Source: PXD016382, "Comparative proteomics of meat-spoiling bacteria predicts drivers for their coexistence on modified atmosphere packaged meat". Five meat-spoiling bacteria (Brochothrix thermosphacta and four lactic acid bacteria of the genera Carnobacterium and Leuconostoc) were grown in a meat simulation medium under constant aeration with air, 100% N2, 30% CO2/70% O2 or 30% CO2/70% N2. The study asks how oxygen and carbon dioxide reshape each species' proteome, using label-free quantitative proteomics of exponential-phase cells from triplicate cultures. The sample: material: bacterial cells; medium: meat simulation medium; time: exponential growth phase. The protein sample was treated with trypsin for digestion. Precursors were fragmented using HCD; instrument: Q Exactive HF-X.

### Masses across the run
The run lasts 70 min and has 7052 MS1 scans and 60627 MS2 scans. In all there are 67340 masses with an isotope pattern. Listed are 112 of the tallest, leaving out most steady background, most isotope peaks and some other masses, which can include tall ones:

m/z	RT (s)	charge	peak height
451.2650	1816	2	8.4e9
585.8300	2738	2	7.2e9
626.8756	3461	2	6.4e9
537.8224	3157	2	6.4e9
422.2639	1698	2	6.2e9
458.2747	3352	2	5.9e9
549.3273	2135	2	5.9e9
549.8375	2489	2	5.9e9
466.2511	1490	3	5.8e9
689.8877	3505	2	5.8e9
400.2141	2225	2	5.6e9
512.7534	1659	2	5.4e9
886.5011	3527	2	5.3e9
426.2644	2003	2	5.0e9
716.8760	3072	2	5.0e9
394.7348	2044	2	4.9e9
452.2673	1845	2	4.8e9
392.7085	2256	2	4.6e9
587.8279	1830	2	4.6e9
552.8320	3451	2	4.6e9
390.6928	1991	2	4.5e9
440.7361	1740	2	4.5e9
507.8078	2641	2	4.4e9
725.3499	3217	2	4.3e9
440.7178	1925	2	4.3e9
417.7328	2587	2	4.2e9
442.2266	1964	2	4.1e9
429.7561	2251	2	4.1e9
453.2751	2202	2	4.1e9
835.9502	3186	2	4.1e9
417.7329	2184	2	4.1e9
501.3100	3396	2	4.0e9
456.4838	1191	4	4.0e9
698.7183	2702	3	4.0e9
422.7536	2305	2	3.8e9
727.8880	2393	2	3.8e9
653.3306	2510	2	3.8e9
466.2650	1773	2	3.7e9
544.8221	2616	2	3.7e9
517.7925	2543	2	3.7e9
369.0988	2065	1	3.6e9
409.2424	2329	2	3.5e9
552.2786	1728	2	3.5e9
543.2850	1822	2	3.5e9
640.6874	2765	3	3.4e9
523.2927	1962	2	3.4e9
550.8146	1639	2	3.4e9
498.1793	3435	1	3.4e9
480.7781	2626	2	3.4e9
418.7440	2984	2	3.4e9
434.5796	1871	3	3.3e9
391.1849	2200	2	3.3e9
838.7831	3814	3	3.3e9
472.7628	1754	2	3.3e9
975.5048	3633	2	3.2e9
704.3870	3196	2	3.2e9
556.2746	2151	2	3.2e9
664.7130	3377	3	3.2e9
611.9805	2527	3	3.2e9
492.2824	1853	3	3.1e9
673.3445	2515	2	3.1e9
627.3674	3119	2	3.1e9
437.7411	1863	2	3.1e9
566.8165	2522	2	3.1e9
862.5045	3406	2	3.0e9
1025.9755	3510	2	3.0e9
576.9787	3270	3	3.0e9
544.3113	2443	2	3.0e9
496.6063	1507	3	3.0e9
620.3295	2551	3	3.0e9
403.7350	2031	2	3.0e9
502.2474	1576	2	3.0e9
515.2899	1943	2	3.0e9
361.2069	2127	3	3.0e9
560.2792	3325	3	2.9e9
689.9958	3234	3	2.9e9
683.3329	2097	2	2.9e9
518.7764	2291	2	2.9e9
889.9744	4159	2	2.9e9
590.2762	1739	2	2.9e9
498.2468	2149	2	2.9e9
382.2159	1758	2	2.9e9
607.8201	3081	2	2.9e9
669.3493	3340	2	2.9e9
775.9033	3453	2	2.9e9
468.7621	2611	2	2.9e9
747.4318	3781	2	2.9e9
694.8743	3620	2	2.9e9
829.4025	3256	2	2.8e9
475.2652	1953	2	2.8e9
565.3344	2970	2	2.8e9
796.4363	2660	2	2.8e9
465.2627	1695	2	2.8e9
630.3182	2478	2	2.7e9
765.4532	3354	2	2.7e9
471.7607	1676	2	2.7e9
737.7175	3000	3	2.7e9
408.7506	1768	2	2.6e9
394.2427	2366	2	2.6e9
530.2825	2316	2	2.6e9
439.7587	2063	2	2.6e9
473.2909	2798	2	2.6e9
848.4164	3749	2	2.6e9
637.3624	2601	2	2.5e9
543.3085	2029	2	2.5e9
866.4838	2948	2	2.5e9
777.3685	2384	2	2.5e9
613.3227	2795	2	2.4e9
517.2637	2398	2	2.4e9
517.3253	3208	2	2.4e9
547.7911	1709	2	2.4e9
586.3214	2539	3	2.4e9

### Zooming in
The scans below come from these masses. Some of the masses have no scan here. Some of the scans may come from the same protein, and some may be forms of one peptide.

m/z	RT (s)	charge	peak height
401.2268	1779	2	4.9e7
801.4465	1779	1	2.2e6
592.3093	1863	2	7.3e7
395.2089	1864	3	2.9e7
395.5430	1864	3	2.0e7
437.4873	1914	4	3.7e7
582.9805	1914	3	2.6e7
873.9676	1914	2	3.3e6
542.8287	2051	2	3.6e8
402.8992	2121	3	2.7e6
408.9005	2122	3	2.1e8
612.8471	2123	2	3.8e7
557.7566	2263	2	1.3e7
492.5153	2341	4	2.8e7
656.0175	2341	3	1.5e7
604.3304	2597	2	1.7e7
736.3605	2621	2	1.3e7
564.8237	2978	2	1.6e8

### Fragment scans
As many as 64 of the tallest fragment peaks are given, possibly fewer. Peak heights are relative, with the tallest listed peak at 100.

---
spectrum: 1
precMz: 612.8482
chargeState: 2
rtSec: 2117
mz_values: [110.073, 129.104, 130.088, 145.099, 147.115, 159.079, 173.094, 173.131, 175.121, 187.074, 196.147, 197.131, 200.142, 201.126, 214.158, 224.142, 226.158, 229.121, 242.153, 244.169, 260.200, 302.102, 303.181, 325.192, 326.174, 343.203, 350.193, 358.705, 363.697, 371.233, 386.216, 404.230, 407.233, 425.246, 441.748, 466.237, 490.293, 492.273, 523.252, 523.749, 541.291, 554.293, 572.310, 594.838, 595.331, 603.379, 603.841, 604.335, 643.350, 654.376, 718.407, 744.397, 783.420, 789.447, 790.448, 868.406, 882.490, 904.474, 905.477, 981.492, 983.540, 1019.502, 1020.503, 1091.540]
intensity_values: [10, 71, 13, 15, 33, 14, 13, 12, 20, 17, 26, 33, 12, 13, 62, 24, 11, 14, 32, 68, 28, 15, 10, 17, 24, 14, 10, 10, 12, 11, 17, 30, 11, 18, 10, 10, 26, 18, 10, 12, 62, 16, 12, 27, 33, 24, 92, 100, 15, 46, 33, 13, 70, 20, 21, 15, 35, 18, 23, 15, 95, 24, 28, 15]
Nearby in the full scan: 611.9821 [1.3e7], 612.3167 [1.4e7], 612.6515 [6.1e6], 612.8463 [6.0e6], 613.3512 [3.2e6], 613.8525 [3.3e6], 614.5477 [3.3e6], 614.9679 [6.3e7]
Top candidate: QLTVEIHTQR
Est. probability: 99%
Peak labels:
110.073 imm. H
173.131 internal TV-CO
175.121 y1
201.126 internal TV
214.158 a2
224.142 b2-H2O
229.121 internal VE
242.153 b2
303.181 y2
325.192 b3-H2O
326.174 b3-NH3
343.203 b3
386.216 y3-H2O
404.230 y3
425.246 b4-NH3
441.748 y7²⁺
492.273 y8²⁺
541.291 y4
554.293 b5-NH3
603.841 precursor-H2O²⁺
604.335 precursor-NH3²⁺
654.376 y5
783.420 y6
882.490 y7
905.477 b8-NH3
983.540 y8
Another precursor seems to contribute: KAKEDATADDADLTELK, 3+, precursor 611.98. Ions: y1 147.115, b2 200.142, y2 260.200, y4 490.293, b5 572.310, y5 603.379, b6 643.350, y6 718.407, b7 744.397, y7 789.447, y8 904.474, y9 1019.502

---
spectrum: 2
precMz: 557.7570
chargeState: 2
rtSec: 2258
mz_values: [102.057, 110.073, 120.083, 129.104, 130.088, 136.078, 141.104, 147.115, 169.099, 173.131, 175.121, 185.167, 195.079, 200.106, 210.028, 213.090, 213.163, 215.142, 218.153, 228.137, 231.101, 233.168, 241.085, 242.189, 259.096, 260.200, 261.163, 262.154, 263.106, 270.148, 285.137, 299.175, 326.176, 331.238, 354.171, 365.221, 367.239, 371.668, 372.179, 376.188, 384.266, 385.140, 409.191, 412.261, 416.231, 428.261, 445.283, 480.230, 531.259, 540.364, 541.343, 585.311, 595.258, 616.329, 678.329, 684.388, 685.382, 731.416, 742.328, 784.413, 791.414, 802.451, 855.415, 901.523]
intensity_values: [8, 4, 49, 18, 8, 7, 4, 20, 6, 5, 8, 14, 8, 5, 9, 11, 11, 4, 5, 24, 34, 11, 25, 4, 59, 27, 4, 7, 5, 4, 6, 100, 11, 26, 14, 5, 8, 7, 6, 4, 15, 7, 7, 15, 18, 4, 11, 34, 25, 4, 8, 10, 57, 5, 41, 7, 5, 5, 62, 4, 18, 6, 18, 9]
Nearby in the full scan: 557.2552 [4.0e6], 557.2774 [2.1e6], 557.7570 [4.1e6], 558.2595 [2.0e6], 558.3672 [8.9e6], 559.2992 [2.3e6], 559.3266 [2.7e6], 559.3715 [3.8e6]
Top candidate: EEIFDAM[Oxidation]SR with an M+1 precursor
Est. probability: 99%
Peak labels:
102.057 a1
120.083 imm. F
175.121 y1
231.101 a2
241.085 b2-H2O
259.096 b2
262.154 y2
354.171 b3-H2O
371.668 y6²⁺
372.179 b3
409.191 y3
416.231 y4-CH4SO
480.230 y4
531.259 y5-CH4SO
595.258 y5
678.329 y6-CH4SO
742.328 y6
791.414 y7-CH4SO
855.415 y7

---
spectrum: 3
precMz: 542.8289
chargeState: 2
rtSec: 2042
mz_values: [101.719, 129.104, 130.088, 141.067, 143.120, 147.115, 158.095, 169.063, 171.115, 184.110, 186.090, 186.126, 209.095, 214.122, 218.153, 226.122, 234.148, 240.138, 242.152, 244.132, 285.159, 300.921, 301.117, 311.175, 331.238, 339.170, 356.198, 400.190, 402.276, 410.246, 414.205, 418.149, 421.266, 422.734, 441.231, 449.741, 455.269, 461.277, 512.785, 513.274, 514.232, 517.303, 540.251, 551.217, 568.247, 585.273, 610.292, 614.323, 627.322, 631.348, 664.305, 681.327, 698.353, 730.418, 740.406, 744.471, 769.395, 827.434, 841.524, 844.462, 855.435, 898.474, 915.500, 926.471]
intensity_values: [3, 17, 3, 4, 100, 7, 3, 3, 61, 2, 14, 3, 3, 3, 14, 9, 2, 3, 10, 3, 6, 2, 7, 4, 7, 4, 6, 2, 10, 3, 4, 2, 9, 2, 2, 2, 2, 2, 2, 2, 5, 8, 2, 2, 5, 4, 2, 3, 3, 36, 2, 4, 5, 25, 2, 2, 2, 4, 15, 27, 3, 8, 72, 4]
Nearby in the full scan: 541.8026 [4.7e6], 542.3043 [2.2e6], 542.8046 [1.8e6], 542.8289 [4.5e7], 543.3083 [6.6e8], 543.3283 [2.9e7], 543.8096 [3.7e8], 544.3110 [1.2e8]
Top candidate: DKPGIIAGVSK
Est. probability: 90%
Peak labels:
129.104 y1-H2O
130.088 y1-NH3
147.115 y1
226.122 b2-H2O
234.148 y2
244.132 b2
421.266 y9²⁺
461.277 y5
744.471 y8
841.524 y9
Another precursor seems to contribute: AVANVNDAIAK, 2+, precursor 543.31. Ions: b2 171.115, y2 218.153, b3 242.152, y3 331.238, b4 356.198, y4 402.276, b5 455.269, y5 517.303, y6 631.348, y7 730.418, y8 844.462, y9 915.500

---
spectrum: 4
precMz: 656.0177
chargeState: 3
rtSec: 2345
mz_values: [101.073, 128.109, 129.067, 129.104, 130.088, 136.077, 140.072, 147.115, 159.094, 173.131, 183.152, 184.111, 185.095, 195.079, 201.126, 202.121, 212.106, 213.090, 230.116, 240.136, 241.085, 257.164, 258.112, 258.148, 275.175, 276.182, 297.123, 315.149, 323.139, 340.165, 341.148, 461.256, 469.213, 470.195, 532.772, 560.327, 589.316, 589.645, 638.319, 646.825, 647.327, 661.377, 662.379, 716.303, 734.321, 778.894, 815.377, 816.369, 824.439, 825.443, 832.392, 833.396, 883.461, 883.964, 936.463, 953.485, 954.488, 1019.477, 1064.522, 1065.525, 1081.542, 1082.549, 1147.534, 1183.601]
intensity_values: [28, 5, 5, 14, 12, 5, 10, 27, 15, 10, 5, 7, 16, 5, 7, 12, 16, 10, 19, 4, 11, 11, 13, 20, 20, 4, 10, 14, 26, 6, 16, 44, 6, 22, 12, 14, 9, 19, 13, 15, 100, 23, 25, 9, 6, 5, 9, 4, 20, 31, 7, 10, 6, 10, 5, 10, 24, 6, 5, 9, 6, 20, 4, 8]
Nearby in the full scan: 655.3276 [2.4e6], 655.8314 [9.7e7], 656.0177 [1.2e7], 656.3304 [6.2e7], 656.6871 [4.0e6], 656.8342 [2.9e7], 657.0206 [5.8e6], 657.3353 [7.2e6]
Top candidate: VTPLDEKTDLDAGHVVEK
Est. probability: 60%
Peak labels:
129.104 y1-H2O
130.088 y1-NH3
147.115 y1
173.131 a2
201.126 b2
258.148 y2-H2O
532.772 y10-H2O²⁺
883.461 y16²⁺
883.964 y16²⁺+i
1065.525 y10-NH3
1082.549 y10
1183.601 y11

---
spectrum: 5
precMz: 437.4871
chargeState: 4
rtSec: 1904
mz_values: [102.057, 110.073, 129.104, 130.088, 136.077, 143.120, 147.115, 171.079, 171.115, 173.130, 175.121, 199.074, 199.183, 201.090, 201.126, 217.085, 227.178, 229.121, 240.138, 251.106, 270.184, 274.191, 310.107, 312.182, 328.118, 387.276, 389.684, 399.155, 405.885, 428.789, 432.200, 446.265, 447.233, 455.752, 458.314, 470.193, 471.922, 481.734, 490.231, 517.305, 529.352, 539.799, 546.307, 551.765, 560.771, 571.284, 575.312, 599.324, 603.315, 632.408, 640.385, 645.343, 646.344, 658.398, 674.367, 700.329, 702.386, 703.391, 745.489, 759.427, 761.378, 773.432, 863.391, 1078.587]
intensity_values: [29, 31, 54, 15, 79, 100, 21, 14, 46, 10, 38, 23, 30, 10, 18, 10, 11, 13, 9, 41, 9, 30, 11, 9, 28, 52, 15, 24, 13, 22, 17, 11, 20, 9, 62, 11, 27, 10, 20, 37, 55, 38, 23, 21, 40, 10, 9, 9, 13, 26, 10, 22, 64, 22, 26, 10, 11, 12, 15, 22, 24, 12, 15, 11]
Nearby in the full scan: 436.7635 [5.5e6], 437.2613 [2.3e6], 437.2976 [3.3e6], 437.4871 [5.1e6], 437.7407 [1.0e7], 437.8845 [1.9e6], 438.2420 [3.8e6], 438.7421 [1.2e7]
Top candidate: GLYPTHPAHVQVSGQR
Est. probability: 99%
Peak labels:
110.073 imm. H
136.077 imm. Y
143.120 a2
171.115 b2
175.121 y1
405.885 y11³⁺
447.233 y4
455.752 y8²⁺
471.922 y13³⁺
539.799 y10²⁺
546.307 y5
599.324 y11-H2O²⁺
674.367 y6
773.432 y7
1078.587 y10
Another precursor seems to contribute: ESEAALVR, 2+, precursor 437.74. Ions: b2 217.085, y2 274.191, y3 387.276, y4 458.314, y5 529.352, y6 658.398

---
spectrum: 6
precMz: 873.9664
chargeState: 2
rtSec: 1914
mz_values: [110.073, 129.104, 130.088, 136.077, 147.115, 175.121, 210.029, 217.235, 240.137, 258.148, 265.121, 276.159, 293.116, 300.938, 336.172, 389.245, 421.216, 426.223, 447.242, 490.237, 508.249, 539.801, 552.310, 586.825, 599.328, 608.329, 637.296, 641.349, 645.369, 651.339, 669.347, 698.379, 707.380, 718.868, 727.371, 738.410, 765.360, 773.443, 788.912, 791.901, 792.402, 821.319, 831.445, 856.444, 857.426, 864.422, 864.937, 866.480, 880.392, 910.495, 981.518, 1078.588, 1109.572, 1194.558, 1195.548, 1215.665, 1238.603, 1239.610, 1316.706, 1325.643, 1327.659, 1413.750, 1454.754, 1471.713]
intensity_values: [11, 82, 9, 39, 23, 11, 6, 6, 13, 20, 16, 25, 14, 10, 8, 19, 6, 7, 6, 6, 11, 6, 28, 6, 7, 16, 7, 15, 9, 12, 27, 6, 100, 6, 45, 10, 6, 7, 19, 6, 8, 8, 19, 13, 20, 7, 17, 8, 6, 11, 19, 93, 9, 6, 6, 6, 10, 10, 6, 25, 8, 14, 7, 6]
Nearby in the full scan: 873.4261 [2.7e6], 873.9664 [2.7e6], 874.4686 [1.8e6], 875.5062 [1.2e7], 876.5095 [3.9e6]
Same neutral mass as scan 5, in a different charge state and at about the same time. Recurring here: that scan's y1, y7, y10 and y10²⁺.
Top candidate: GLYPTHPAHVQVSGQR
Est. probability: 99%
Peak labels:
110.073 imm. H
136.077 imm. Y
175.121 y1
336.172 internal PTH
447.242 y8-NH3²⁺
539.801 y10²⁺
599.328 y11-H2O²⁺
608.329 y11²⁺
641.349 a6
651.339 b6-H2O
669.347 b6
698.379 y13-H2O²⁺
707.380 y13²⁺
773.443 y7
788.912 y14²⁺
910.495 y8
1078.588 y10
1316.706 y12
1413.750 y13
Another precursor seems to contribute: YEKSEQDQSVYLEK, 2+, precursor 873.43. Ions: y1 147.115, y2 276.159, b2 293.116, y3 389.245, b3 421.216, b4 508.249, y4 552.310, b5 637.296, y6 738.410, y10 1238.603, y11 1325.643

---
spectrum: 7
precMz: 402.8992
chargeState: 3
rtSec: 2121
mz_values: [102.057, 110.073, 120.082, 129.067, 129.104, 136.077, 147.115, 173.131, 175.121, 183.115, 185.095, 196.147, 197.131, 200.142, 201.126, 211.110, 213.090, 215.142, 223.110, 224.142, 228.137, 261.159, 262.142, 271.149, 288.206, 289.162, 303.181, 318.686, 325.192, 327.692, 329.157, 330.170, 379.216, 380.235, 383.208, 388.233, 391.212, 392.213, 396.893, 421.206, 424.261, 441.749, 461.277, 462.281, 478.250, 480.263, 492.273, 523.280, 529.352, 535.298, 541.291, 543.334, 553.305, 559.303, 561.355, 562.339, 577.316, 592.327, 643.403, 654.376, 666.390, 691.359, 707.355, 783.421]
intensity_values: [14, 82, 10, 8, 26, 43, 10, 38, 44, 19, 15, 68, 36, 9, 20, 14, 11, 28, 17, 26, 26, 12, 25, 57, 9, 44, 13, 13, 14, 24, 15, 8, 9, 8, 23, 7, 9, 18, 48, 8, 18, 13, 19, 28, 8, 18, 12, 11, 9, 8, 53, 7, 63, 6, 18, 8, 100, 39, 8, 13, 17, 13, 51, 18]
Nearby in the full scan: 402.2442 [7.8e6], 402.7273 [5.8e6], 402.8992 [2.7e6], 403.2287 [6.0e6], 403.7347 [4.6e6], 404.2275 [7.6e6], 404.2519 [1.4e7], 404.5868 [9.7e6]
Compared with scan 1, the neutral mass is about 18.01 Da lighter. Recurring here: scan 1's y1, y2, y4, y5, y6 and y7²⁺. Shifted by that mass: that scan's b3 to 325.192.
Top candidate: QLT[Dehydrated]VEIHTQR
Est. probability: 70%
Peak labels:
102.057 imm. E
110.073 imm. H
175.121 y1
183.115 internal T[Dehydrated]V
197.131 internal LT[Dehydrated]
224.142 b2-H2O
262.142 y4-H2O²⁺
271.149 y4²⁺
303.181 y2
318.686 y5-H2O²⁺
325.192 b3
327.692 y5²⁺
383.208 y6-H2O²⁺
392.213 y6²⁺
396.893 precursor-H2O³⁺
424.261 b4
441.749 y7²⁺
480.263 internal IHTQ
523.280 y4-H2O
535.298 b5-H2O
541.291 y4
553.305 b5
654.376 y5
666.390 b6
783.421 y6

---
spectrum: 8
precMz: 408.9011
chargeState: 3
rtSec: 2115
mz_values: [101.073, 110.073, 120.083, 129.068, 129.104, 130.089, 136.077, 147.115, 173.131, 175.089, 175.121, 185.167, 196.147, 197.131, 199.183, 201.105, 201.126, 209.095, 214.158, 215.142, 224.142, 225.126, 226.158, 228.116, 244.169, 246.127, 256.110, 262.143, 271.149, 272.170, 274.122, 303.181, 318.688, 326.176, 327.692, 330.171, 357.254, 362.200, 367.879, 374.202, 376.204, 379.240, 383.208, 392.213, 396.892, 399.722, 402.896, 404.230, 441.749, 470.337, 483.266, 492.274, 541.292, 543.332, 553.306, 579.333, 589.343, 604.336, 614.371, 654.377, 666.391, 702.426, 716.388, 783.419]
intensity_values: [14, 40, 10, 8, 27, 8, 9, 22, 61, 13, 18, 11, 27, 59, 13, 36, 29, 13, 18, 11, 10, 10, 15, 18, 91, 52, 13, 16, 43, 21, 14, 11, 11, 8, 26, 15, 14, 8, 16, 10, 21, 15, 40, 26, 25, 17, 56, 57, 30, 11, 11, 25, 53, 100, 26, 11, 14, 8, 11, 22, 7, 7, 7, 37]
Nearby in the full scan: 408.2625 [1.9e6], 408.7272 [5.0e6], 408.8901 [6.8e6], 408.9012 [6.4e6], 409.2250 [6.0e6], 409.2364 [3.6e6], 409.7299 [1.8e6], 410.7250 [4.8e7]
The same neutral mass as scan 1, at another charge and at about the same time. Recurring here: scan 1's y1, y2, y3, y4, y5, y6, y7²⁺ and y8²⁺.
Top candidate: QLTVEIHTQR
Est. probability: 99%
Peak labels:
101.073 a1
110.073 imm. H
173.131 internal TV-CO
175.121 y1
197.131 internal LT-H2O
201.126 internal TV
214.158 a2
215.142 internal LT
224.142 b2-H2O
225.126 b2-NH3
262.143 y4-H2O²⁺
271.149 y4²⁺
303.181 y2
318.688 y5-H2O²⁺
326.176 b3-NH3
327.692 y5²⁺
330.171 internal TVE
383.208 y6-H2O²⁺
392.213 y6²⁺
402.896 precursor-H2O³⁺
404.230 y3
441.749 y7²⁺
483.266 y8-H2O²⁺
492.274 y8²⁺
541.292 y4
553.306 b5-H2O
654.377 y5
666.391 b6-H2O
783.419 y6

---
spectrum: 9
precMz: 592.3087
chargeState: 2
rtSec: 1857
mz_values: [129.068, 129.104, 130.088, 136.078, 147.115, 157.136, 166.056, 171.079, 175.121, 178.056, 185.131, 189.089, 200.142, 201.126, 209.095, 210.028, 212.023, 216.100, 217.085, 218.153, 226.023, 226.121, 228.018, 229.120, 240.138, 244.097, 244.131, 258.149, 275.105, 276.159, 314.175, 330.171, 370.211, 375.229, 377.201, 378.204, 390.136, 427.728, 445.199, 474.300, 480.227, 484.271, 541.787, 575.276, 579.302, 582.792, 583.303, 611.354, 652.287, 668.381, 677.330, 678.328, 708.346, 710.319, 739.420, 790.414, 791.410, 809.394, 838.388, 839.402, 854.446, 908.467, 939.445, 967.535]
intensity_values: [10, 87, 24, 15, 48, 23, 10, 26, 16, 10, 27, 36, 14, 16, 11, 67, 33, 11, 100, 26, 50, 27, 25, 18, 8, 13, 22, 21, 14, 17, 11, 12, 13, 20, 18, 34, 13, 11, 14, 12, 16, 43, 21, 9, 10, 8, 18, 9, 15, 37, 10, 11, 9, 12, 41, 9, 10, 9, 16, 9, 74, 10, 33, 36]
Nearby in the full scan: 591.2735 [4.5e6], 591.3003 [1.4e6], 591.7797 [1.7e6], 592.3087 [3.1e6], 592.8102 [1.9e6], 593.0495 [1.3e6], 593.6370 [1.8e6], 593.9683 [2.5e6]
Top candidate: TDLDAGHVVEK
Est. probability: 99%
Peak labels:
129.068 internal AG
129.104 y1-H2O
130.088 y1-NH3
147.115 y1
189.089 a2
201.126 internal DL-CO
217.085 b2
229.120 internal DL
244.097 internal DAG
258.149 y2-H2O
276.159 y2
330.171 b3
370.211 y7²⁺
375.229 y3
427.728 y8²⁺
445.199 b4
474.300 y4
484.271 y9²⁺
541.787 y10²⁺
583.303 precursor-H2O²⁺
611.354 y5
668.381 y6
710.319 b7
739.420 y7
809.394 b8
854.446 y8
908.467 b9
967.535 y9

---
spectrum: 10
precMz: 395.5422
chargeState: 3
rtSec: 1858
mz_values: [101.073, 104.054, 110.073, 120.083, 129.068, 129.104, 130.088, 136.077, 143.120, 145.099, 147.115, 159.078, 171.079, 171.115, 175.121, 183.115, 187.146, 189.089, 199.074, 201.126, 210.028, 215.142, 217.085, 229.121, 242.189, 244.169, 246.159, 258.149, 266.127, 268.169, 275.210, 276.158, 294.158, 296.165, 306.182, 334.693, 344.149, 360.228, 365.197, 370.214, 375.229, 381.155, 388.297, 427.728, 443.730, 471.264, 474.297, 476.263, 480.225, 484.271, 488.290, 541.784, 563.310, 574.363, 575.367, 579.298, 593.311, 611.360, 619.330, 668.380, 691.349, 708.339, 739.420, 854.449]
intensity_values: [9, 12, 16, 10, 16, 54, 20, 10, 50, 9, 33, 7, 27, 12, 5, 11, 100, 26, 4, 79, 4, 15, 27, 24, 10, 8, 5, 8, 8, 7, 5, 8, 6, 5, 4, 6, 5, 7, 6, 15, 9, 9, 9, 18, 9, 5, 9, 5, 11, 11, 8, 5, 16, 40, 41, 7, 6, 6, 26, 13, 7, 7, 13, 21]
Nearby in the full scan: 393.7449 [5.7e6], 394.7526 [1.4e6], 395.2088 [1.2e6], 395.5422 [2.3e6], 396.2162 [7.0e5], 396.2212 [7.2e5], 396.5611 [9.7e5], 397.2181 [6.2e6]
Top candidate: TDLDAGHVVEK with an M+1 precursor
Est. probability: 99%
Peak labels:
110.073 imm. H
129.104 y1-H2O
130.088 y1-NH3
147.115 y1
189.089 a2
199.074 b2-H2O
217.085 b2
258.149 y2-H2O
266.127 internal AGH
276.158 y2
294.158 internal GHV
306.182 y5²⁺
334.693 y6²⁺
344.149 internal DLD
365.197 internal AGHV
370.214 y7²⁺
375.229 y3
381.155 internal DAGH
427.728 y8²⁺
474.297 y4
484.271 y9²⁺
541.784 y10²⁺
611.360 y5
668.380 y6
739.420 y7
854.449 y8

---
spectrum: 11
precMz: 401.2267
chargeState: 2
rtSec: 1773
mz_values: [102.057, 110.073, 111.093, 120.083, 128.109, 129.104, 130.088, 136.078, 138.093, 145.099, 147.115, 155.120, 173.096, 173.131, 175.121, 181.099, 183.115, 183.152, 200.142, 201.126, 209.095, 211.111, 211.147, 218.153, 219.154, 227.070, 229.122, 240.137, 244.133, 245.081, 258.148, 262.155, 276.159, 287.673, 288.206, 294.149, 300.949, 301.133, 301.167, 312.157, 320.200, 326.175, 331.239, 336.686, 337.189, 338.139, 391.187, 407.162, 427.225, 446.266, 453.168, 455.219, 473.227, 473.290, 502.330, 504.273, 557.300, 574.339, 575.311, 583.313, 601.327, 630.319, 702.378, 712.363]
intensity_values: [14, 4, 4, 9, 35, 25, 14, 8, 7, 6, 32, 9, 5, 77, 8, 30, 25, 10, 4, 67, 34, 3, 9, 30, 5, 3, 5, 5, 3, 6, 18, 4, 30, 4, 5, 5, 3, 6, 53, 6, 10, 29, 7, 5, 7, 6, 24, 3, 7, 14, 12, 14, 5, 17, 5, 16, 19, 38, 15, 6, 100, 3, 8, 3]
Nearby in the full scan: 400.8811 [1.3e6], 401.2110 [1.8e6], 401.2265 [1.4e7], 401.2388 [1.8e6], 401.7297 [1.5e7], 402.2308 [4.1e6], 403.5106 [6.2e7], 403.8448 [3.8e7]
Top candidate: VTPLDEK
Est. probability: 99%
Peak labels:
102.057 imm. E
129.104 y1-H2O
130.088 y1-NH3
147.115 y1
173.131 a2
183.115 b2-H2O
183.152 internal PL-CO
201.126 b2
211.147 internal PL
227.070 internal DE-H2O
229.122 internal LD
245.081 internal DE
258.148 y2-H2O
276.159 y2
301.167 y5²⁺
326.175 internal PLD
391.187 y3
427.225 internal TPLD
455.219 internal PLDE
504.273 y4
583.313 y5-H2O
601.327 y5
702.378 y6

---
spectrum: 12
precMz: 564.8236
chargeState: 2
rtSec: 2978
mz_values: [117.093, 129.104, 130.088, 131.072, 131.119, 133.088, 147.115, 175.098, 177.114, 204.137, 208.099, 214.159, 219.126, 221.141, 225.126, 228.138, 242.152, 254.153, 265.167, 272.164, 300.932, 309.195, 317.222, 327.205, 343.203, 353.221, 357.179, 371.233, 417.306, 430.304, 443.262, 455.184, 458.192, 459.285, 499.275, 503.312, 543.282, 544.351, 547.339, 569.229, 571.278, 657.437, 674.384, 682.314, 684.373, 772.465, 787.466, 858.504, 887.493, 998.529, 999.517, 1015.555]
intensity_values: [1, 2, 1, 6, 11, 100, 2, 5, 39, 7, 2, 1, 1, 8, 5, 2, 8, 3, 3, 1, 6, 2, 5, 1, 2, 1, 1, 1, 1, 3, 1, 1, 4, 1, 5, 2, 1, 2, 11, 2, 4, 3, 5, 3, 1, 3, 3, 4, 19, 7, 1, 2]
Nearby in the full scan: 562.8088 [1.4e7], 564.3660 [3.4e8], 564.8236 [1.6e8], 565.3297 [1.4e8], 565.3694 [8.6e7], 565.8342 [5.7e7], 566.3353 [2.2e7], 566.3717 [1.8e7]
Top candidate: LQDDLNLLGK
Est. probability: 99%
Peak labels:
129.104 y1-H2O
130.088 y1-NH3
147.115 y1
204.137 y2
214.159 a2
225.126 b2-NH3
242.152 b2
317.222 y3
357.179 b3
430.304 y4
455.184 b4-NH3
458.192 internal DDLN
499.275 y9-H2O²⁺
544.351 y5
657.437 y6
682.314 b6-NH3
772.465 y7
887.493 y8
998.529 y9-NH3
1015.555 y9
Another precursor seems to contribute: GTLAIGEELVK, 2+, precursor 565.33. Ions: b3 272.164, b4 343.203, y6 674.384, y7 787.466, y8 858.504

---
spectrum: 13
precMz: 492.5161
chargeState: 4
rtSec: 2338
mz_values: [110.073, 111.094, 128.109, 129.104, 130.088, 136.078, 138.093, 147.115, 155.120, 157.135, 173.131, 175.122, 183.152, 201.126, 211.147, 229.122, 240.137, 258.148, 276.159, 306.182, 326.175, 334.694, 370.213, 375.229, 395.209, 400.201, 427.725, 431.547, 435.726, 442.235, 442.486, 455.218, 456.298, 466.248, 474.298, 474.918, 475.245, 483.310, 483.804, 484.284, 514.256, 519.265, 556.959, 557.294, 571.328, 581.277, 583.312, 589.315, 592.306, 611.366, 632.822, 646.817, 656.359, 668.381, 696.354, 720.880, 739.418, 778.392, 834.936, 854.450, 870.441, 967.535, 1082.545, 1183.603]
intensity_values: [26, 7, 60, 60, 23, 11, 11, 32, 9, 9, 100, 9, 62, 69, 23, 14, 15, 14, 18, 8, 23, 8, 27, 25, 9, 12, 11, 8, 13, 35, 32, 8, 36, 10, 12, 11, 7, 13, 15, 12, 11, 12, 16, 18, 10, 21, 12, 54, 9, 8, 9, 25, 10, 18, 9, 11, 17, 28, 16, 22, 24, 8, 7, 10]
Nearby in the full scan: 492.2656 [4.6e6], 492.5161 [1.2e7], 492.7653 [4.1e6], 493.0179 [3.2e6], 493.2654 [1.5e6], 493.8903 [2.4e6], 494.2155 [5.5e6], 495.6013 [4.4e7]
Top candidate: VTPLDEKTDLDAGHVVEK with an M+1 precursor
Est. probability: 99%
Peak labels:
110.073 imm. H
129.104 y1-H2O
130.088 y1-NH3
147.115 y1
173.131 a2
183.152 internal PL-CO
201.126 b2
211.147 internal PL
229.122 internal LD
258.148 y2-H2O
276.159 y2
306.182 y5²⁺
326.175 internal PLD
334.694 y6²⁺
370.213 y7²⁺
375.229 y3
395.209 y11³⁺
427.725 y8²⁺
442.235 y16⁴⁺
442.486 y16⁴⁺+i
455.218 internal PLDE
474.298 y4
519.265 y14³⁺
556.959 y15³⁺
557.294 y15³⁺+i
583.312 internal PLDEK
589.315 y16³⁺
592.306 y11²⁺
656.359 y12²⁺
668.381 y6
720.880 y13²⁺
739.418 y7
778.392 y14²⁺
834.936 y15²⁺
854.450 y8
967.535 y9
1183.603 y11

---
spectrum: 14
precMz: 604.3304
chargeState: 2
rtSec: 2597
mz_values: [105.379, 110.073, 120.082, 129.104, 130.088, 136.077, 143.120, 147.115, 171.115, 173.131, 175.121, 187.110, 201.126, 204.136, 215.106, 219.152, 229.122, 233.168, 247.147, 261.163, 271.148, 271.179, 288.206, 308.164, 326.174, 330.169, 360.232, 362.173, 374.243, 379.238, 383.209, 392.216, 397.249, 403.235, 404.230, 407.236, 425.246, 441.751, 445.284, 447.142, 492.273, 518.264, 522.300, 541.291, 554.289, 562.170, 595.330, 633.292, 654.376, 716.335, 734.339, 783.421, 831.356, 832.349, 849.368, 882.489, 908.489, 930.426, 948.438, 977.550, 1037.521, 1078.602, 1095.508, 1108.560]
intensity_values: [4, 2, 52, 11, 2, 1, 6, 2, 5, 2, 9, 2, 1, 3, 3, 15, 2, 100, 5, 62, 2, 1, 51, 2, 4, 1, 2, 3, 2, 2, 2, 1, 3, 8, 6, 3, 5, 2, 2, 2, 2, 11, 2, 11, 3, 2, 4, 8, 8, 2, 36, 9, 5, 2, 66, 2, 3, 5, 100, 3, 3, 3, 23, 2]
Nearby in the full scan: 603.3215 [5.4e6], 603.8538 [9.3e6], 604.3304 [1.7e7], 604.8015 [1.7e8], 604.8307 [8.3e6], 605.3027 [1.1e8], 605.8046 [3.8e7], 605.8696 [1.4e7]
Relative to scan 8, this peptide measures about 17.04 Da lighter. Shared peaks include that scan's y1, y3, y4, y5, y6, y6²⁺, y7²⁺ and y8²⁺.
Top candidate: [Gln->pyro-Glu]-QLTVEIHTQR
Est. probability: 90%
Peak labels:
110.073 imm. H
175.121 y1
308.164 b3-H2O
326.174 b3
383.209 y6-H2O²⁺
392.216 y6²⁺
397.249 a4
404.230 y3
407.236 b4-H2O
425.246 b4
441.751 y7²⁺
492.273 y8²⁺
541.291 y4
554.289 b5
595.330 precursor-H2O²⁺
654.376 y5
783.421 y6
882.489 y7
Another precursor seems to contribute: IFVDTDDDIR, 2+, precursor 604.80. Ions: b2 261.163, y2 288.206, b3 360.232, y3 403.235, y4 518.264, y5 633.292, y6 734.339, y7 849.368, y8 948.438, y9 1095.508

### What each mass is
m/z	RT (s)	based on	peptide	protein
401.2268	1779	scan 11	VTPLDEK	fmt
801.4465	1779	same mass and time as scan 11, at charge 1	VTPLDEK	fmt
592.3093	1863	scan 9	TDLDAGHVVEK	fmt
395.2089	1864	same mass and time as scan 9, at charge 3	TDLDAGHVVEK	fmt
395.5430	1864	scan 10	TDLDAGHVVEK with an M+1 precursor	fmt
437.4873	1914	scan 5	GLYPTHPAHVQVSGQR	fmt
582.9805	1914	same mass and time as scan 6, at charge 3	GLYPTHPAHVQVSGQR	fmt
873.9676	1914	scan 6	GLYPTHPAHVQVSGQR	fmt
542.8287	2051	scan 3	DKPGIIAGVSK	UPF0237 protein KII88_06340 (A0AB35G022)
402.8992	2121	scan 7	QLT[Dehydrated]VEIHTQR (uncertain)	UPF0237 protein KII88_06340 (A0AB35G022), if the peptide is right
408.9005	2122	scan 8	QLTVEIHTQR	UPF0237 protein KII88_06340 (A0AB35G022)
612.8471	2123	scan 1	QLTVEIHTQR	UPF0237 protein KII88_06340 (A0AB35G022)
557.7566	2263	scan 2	EEIFDAM[Oxidation]SR with an M+1 precursor	UPF0237 protein KII88_06340 (A0AB35G022)
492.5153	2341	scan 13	VTPLDEKTDLDAGHVVEK with an M+1 precursor	fmt
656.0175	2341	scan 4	VTPLDEKTDLDAGHVVEK (uncertain)	fmt, if the peptide is right
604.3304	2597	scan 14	[Gln->pyro-Glu]-QLTVEIHTQR	UPF0237 protein KII88_06340 (A0AB35G022)
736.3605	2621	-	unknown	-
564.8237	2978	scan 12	LQDDLNLLGK	UPF0237 protein KII88_06340 (A0AB35G022)

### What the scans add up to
- Scans 1, 2, 3, 8, 12 and 14: 4 peptides of UPF0237 protein KII88_06340 (KII88_06340, A0AB35G022). These scans cover residues 12-22 and 61-89 of its 90 residues. Scan 7 may belong here too.
- Scans 5, 6, 9, 10, 11 and 13: 4 peptides of Methionyl-tRNA formyltransferase (fmt, A0AB35FYJ5). These scans cover residues 230-245 and 251-268 of its 322 residues. Scan 4 may belong here too.